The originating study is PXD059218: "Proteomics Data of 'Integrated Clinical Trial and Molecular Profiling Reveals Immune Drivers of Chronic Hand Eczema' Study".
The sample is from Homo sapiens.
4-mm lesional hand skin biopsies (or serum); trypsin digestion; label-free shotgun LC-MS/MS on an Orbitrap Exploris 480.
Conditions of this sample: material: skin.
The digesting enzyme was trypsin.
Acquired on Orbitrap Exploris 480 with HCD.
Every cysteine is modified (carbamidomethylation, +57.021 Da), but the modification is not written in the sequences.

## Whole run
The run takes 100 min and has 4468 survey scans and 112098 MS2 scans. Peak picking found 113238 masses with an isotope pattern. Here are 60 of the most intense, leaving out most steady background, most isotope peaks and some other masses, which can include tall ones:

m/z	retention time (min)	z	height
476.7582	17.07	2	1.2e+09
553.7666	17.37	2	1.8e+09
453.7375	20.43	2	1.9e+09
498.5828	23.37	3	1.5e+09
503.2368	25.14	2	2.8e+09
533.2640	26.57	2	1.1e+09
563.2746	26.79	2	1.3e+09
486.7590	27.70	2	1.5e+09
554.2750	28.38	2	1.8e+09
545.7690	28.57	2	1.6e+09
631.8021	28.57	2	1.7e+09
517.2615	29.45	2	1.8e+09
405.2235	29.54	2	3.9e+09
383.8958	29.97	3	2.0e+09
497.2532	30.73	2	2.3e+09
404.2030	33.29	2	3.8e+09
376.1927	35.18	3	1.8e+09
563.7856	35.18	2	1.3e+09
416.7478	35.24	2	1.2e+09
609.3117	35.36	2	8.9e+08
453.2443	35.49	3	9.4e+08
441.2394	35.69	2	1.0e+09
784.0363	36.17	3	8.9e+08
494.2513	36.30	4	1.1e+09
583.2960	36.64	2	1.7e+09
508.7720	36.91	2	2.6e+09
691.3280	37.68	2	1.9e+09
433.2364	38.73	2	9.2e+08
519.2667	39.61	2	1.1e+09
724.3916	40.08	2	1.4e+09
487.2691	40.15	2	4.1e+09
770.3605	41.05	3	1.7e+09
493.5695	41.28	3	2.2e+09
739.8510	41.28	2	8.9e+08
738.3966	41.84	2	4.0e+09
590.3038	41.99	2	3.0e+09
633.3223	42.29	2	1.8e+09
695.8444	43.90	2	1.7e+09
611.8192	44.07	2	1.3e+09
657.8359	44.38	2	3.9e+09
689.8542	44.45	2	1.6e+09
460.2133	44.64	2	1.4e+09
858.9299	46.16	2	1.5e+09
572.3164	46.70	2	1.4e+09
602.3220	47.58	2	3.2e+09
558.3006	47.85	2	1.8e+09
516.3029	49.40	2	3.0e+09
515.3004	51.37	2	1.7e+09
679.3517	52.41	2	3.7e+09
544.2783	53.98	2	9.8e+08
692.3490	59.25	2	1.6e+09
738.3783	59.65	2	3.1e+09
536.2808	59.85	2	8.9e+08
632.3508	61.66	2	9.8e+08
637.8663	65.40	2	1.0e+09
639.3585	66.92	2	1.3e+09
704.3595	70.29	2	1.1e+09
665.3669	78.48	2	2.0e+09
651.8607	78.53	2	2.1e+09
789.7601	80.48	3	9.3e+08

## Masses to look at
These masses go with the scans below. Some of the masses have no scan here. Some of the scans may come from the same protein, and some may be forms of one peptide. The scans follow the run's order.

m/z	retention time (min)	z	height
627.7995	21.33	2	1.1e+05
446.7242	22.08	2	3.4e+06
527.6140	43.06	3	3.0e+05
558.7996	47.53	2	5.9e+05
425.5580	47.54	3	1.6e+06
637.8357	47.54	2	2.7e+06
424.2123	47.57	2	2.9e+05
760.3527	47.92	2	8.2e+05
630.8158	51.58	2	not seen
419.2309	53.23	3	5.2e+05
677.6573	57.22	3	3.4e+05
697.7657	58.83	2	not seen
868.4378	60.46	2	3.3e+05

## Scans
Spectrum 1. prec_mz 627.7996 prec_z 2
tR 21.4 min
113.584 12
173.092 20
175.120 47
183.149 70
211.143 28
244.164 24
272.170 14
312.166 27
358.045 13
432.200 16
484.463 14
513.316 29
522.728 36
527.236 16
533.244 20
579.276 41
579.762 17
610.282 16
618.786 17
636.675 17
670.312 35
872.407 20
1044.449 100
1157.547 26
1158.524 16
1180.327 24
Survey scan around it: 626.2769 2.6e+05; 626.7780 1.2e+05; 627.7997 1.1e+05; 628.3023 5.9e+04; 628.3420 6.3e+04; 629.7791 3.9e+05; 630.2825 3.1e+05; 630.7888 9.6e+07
Peak assignments: y1+ +R at 175.120 | y2+ +P at 272.170 | y3+ +C at 432.200 | y4+ +T at 533.244 | y5+ +H at 670.312 | y7+ +TT at 872.407 | y9+ +GD at 1044.449 | y9++ at 522.728 | y10+ +L at 1157.547 | y10++ at 579.276 | b2+ +PL at 211.143 | a2+ at 183.149 | parent-H2O++ at 618.786
First choice: PLGDTTHTCPR
Match confidence: confident
From: Immunoglobulin heavy constant gamma 3 (IGHG3, P01860)

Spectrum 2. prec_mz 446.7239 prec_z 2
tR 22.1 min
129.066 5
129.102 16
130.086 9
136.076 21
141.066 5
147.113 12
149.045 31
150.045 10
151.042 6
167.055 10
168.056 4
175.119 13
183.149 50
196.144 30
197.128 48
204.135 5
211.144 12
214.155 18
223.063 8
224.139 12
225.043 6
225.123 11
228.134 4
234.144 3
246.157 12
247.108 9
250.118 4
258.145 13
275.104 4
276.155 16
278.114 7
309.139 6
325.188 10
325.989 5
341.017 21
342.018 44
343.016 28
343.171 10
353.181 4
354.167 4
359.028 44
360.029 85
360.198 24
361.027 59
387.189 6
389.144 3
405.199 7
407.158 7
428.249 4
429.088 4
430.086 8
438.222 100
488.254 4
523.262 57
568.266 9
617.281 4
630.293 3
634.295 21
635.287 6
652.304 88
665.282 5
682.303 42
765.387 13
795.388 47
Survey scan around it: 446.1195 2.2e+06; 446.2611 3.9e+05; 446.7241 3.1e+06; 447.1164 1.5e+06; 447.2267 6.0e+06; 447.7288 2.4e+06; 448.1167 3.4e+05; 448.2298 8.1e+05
Peak assignments: y1+ +K at 147.113 | y2+ +E at 276.155 | y3+ +E at 405.199 | y4+ +Y at 568.266 | y5+ +N at 682.303 | y6+ +L at 795.388 | b2+ +PL at 211.144 | b3+ +N at 325.188 | b4+ +Y at 488.254 | y1-H2O+ at 129.102 | y1-NH3+ at 130.086 | y2-H2O+ at 258.145 | y3-H2O+ at 387.189 | y5-NH3+ at 665.282 | a2+ at 183.149 | internal-NYE-H2O at 389.144 | internal-NYE at 407.158 | immonium Y at 136.076
First choice: PLNYEEK
Match confidence: probable
Looks chimeric with: QLEYNAR (2+, m/z 447.23): y1+ at 175.119 | y2+ at 246.157 | y3+ at 360.198 | y4+ at 523.262 | y5+ at 652.304 | y6+ at 765.387

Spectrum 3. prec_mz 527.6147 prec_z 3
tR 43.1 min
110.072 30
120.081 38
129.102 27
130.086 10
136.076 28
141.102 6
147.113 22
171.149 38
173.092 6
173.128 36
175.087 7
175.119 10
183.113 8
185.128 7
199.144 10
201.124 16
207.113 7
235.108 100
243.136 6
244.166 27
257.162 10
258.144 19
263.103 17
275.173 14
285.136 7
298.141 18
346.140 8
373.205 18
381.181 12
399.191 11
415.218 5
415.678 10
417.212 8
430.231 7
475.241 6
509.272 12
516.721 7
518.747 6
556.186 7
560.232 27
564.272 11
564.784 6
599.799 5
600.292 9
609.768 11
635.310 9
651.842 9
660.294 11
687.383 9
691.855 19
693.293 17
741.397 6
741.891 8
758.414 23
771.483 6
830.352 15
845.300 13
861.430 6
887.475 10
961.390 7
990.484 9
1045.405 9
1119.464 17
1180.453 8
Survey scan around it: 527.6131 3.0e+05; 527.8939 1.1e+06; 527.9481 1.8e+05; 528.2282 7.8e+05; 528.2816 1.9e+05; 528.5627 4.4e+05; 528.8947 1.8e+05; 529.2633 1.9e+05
Peak assignments: y1+ +K at 147.113 | y2+ +P at 244.166 | y4+ +CA at 475.241 | y7+ +CLL at 861.430 | y8+ +E at 990.484 | y9++ +H at 564.272 | y10++ +A at 599.799 | y11++ +A at 635.310 | y12++ +L at 691.855 | y13++ +V at 741.397 | b2+ +VV at 199.144 | y1-H2O+ at 129.102 | y1-NH3+ at 130.086 | a2+ at 171.149 | immonium H at 110.072
First choice: VVLAAHECLLCAPK
Match confidence: confident
From: TRPM8 channel-associated factor 2 (TCAF2, A6NFQ2)
Looks chimeric with: DFTVSAMHGDMDQK (3+, m/z 527.89): b2+ at 263.103 | y2+ at 275.173 | y6+ at 693.293 | y7+ at 830.352 | y8+ at 961.390 | y10+ at 1119.464

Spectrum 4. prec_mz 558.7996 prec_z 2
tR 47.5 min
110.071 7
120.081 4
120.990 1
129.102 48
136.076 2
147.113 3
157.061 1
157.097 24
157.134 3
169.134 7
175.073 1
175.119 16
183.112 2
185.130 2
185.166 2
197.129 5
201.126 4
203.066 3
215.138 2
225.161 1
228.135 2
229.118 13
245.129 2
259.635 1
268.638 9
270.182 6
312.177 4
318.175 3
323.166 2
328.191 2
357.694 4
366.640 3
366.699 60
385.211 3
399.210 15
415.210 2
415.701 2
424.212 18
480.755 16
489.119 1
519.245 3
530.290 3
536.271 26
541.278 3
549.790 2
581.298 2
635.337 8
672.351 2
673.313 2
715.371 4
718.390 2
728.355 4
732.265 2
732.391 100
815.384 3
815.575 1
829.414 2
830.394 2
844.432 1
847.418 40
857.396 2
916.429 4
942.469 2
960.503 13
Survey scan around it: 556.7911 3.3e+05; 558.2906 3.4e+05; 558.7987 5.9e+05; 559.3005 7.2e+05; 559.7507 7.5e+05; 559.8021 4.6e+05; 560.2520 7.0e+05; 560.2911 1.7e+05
Peak assignments: y1+ +R at 175.119 | y2+ +H at 312.177 | y3+ +S at 399.210 | y4+ +H at 536.271 | y5+ +V at 635.337 | y5++ at 318.175 | y6+ +P at 732.391 | y6++ at 366.699 | y7+ +D at 847.418 | y7++ at 424.212 | y8+ +I at 960.503 | y8++ at 480.755 | y9++ +V at 530.290 | b2+ +GV at 157.097 | b3+ +I at 270.182 | b4+ +D at 385.211 | b7+ +PVH at 718.390 | y4-NH3+ at 519.245 | y6-NH3+ at 715.371 | y6-H2O++ at 357.694 | y7-H2O+ at 829.414 | y7-NH3+ at 830.394 | y7-H2O++ at 415.210 | y7-NH3++ at 415.701 | a2+ at 129.102 | parent-H2O++ at 549.790 | internal-PV-CO at 169.134 | internal-PV at 197.129 | internal-ID-CO at 201.126 | internal-ID at 229.118 | immonium H at 110.071
First choice: GVIDPVHSHR
Match confidence: confident
From: Plectin (PLEC, Q15149) (or a close relative)

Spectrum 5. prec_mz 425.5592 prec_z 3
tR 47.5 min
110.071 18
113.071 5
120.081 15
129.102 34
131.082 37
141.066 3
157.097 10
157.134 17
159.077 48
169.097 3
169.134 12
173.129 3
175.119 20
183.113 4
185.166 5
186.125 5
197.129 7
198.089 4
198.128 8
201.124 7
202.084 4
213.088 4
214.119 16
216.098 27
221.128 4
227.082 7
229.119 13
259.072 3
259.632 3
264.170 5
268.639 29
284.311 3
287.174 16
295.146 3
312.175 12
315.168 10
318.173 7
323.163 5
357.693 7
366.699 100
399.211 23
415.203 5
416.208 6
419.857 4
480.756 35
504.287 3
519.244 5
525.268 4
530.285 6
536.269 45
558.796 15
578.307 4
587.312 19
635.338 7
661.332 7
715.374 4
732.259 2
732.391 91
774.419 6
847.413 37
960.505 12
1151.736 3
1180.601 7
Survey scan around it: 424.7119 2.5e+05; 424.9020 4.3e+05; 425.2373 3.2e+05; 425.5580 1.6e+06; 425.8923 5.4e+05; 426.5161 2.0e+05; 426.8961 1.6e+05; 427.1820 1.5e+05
Compared with scan 4, the neutral mass is about 158.07 Da heavier. The peaks in common include scan 4's y5+, y5++, y6+, y6++, y7+, y8+, y8++ and y9++. Moved by the same mass: that scan's b2+ to 315.168 (b4+ here).
Peak assignments: y1+ +R at 175.119 | y2+ +H at 312.175 | y3+ +S at 399.211 | y4+ +H at 536.269 | y4++ at 268.639 | y5+ +V at 635.338 | y5++ at 318.173 | y6+ +P at 732.391 | y6++ at 366.699 | y7+ +D at 847.413 | y8+ +I at 960.505 | y8++ at 480.756 | y9++ +V at 530.285 | y10++ +G at 558.796 | y11++ +G at 587.312 | b2+ +TG at 159.077 | b3+ +G at 216.098 | b4+ +V at 315.168 | y4-NH3+ at 519.244 | y4-H2O++ at 259.632 | y6-H2O++ at 357.693 | y7-H2O++ at 415.203 | y11-H2O++ at 578.307 | b2-H2O+ at 141.066 | b3-H2O+ at 198.089 | b6-H2O+ at 525.268 | a2+ at 131.082 | a4+ at 287.174 | internal-GV-CO at 129.102 | internal-GV at 157.097 | internal-PV-CO at 169.134 | internal-PV at 197.129 | internal-ID-CO at 201.124 | internal-DP at 213.088 | internal-GGV at 214.119 | internal-ID at 229.119 | immonium H at 110.071
First choice: TGGVIDPVHSHR
Match confidence: confident
From: Plectin (PLEC, Q15149) (or a close relative)

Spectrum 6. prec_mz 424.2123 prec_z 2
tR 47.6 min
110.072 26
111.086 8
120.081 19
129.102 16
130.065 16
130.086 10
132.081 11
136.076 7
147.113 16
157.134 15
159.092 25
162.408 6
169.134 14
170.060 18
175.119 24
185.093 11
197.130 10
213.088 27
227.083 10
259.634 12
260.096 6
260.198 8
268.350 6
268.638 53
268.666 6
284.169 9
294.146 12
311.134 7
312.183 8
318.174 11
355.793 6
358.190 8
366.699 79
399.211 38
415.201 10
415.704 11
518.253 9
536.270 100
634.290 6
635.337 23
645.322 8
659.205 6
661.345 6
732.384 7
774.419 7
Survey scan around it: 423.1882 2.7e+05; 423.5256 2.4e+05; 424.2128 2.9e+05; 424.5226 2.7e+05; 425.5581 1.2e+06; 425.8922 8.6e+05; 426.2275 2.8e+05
Relative to scan 4, this peptide measures about 269.17 Da lighter. Shared peaks include that scan's y1+, y3+, y4+, y5+, y5++ and y6++.
Peak assignments: y1+ +R at 175.119 | y3+ +SH at 399.211 | y4+ +H at 536.270 | y4++ at 268.638 | y5+ +V at 635.337 | y5++ at 318.174 | y6++ +P at 366.699 | b2+ +DP at 213.088 | y4-H2O++ at 259.634 | y6-NH3++ at 358.190 | b3-H2O+ at 294.146 | a2+ at 185.093 | parent-NH3++ at 415.704 | internal-PV-CO at 169.134 | internal-PV at 197.130 | immonium H at 110.072
First choice: DPVHSHR
Match confidence: confident
From: Plectin (PLEC, Q15149) (or a close relative)

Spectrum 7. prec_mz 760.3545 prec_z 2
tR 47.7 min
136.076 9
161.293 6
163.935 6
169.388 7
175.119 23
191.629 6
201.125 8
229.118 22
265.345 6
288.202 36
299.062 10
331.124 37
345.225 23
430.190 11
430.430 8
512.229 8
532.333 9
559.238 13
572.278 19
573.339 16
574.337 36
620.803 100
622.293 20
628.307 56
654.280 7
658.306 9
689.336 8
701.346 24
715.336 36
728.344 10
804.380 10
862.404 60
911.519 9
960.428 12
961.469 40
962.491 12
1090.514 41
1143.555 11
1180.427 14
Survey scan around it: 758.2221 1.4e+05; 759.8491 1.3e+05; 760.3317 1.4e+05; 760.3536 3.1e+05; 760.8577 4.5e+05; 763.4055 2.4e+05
Peak assignments: y1+ +R at 175.119 | y6+ at 628.307 | y7+ +S at 715.336 | y8+ +F at 862.404 | y9+ +V at 961.469 | y10+ +E at 1090.514 | b3+ +SDQ at 331.124 | b4+ +V at 430.190 | b5+ +E at 559.238 | b6+ +V at 658.306 | internal-VE-CO at 201.125 | internal-VE at 229.118
First choice: SDQVEVFSPPGSDR
Match confidence: confident
From: Collagen alpha-2(VI) chain (COL6A2, P12110)

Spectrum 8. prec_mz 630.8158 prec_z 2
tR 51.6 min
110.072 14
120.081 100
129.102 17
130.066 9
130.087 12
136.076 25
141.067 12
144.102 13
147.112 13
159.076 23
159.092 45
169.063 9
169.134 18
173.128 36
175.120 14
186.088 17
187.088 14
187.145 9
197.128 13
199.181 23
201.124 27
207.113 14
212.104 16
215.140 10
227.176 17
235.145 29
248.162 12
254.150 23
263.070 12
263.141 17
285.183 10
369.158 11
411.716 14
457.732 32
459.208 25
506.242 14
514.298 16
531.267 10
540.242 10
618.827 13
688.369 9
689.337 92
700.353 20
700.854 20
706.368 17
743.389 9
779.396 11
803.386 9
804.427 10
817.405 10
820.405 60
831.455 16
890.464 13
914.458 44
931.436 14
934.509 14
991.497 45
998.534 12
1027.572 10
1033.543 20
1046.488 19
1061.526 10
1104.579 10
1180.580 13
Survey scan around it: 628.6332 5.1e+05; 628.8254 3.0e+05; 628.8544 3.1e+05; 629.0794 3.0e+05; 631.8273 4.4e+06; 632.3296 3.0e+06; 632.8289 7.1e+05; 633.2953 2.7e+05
Peak assignments: y1+ +R at 175.120 | y6+ at 689.337 | y9+ +DEI at 1046.488 | b2+ +LT at 215.140 | b4+ +DE at 459.208 | b2-H2O+ at 197.128 | a2+ at 187.145 | immonium W at 159.092
First choice: LTDEIPWGSSR
Match confidence: probable
From: Signal-transducing adaptor protein 2 (STAP2, Q9UGK3)

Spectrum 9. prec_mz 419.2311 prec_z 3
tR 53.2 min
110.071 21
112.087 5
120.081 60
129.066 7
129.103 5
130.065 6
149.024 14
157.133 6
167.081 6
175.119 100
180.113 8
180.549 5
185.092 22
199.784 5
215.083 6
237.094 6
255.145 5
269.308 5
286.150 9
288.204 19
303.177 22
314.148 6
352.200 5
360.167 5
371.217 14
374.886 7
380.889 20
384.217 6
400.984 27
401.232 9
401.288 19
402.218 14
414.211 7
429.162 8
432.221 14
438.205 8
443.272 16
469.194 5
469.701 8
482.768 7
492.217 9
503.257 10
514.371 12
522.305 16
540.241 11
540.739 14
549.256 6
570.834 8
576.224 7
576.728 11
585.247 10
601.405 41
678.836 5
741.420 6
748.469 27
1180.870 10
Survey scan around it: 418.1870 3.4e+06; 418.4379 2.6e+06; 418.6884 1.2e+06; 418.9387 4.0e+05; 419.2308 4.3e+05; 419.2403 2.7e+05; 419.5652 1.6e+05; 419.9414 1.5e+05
Peak assignments: y1+ +R at 175.119 | y2+ +L at 288.204 | y3+ +I at 401.288 | y4+ +L at 514.371 | y5+ +S at 601.405 | y6+ +F at 748.469 | y7++ +H at 443.272 | y9++ +GT at 522.305 | y10++ +P at 570.834 | y10+++ at 380.889 | a2+ at 185.092 | immonium H at 110.071 | immonium R-NH3 at 112.087 | immonium F at 120.081
First choice: DPGTHFSLILR
Match confidence: confident
From: Signal-transducing adaptor protein 2 (STAP2, Q9UGK3)

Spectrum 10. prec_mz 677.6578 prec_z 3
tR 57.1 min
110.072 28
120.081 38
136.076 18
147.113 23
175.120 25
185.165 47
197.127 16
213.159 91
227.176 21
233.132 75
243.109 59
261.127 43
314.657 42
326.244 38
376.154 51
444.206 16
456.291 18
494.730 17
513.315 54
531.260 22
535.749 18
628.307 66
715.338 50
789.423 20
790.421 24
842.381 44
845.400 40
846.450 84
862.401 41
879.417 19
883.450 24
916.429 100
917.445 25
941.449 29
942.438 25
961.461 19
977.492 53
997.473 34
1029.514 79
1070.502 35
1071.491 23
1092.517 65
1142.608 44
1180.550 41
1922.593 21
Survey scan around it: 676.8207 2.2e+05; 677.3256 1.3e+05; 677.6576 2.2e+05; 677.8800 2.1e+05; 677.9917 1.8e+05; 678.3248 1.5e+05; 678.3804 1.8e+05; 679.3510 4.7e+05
Against scan 7, this peptide measures about 511.26 Da heavier. Shared peaks include scan 7's y1+, y6+, y7+ and y8+. Moved by the same mass: scan 7's b3+ to 842.381 (b8+ here), b4+ to 941.449 (b9+ here), b5+ to 1070.502 (b10+ here).
Peak assignments: y1+ +R at 175.120 | y5+ at 531.260 | y6+ +P at 628.307 | y6++ at 314.657 | y7+ +S at 715.338 | y8+ +F at 862.401 | b8+ at 842.381 | b9+ +V at 941.449 | b10+ +E at 1070.502 | b10++ at 535.749 | immonium H at 110.072 | immonium F at 120.081
First choice: GGLHFSDQVEVFSPPGSDR
Match confidence: probable
From: Collagen alpha-2(VI) chain (COL6A2, P12110)

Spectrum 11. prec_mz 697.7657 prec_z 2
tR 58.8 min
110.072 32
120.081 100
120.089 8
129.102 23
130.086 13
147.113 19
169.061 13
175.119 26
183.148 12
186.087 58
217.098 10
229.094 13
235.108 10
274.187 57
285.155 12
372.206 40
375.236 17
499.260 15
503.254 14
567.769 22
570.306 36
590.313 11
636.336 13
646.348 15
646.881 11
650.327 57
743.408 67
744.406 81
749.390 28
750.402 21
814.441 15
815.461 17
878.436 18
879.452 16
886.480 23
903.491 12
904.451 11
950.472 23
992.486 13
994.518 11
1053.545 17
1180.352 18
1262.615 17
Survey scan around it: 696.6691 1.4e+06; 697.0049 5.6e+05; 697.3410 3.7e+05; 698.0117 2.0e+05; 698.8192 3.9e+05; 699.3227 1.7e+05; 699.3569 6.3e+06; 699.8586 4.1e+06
Peak assignments: nothing assigned
First choice: no peptide assigned

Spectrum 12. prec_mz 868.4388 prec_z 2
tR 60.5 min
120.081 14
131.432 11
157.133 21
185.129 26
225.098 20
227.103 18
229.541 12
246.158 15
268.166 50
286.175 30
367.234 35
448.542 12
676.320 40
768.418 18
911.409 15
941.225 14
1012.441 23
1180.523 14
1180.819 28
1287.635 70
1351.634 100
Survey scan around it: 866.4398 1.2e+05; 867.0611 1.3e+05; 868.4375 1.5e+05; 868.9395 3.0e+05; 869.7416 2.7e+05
Peak assignments: y2+ +AR at 246.158 | y7+ at 911.409 | y8+ +T at 1012.441 | y11+ +PEL at 1351.634 | y11++ at 676.320 | b2+ +AL at 185.129 | b3+ +T at 286.175 | y11-CH4SO+ at 1287.635 | b3-H2O+ at 268.166 | b4-H2O+ at 367.234 | a2+ at 157.133 | internal-PE at 227.103 | immonium F at 120.081
First choice: ALTVPELTQQM[+15.9949]FDAR
Match confidence: probable
From: Tubulin beta-6 chain (TUBB6, Q9BUF5)

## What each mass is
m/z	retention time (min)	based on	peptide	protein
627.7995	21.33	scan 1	PLGDTTHTCPR	IGHG3
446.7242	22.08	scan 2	PLNYEEK	-
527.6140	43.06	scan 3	VVLAAHECLLCAPK	TCAF2
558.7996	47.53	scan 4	GVIDPVHSHR	PLEC (or a close relative)
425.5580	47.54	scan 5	TGGVIDPVHSHR	PLEC (or a close relative)
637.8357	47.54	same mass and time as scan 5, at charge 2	TGGVIDPVHSHR	PLEC (or a close relative)
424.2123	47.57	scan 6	DPVHSHR	PLEC (or a close relative)
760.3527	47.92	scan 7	SDQVEVFSPPGSDR	COL6A2
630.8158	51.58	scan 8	LTDEIPWGSSR	STAP2
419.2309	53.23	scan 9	DPGTHFSLILR	STAP2
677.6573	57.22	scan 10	GGLHFSDQVEVFSPPGSDR	COL6A2
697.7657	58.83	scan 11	unassigned	-
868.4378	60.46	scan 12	ALTVPELTQQM[+15.9949]FDAR	TUBB6

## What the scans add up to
- Scans 4, 5 and 6: 3 peptides of Plectin (PLEC, Q15149). These scans cover residues 2949-2960 of its 4684 residues. Each could also come from a close relative.
- Scans 7 and 10: 2 peptides of Collagen alpha-2(VI) chain (COL6A2, P12110). These scans cover residues 97-115 of its 1019 residues.
- Scans 8 and 9: 2 peptides of Signal-transducing adaptor protein 2 (STAP2, Q9UGK3). These scans cover residues 71-92 of its 403 residues.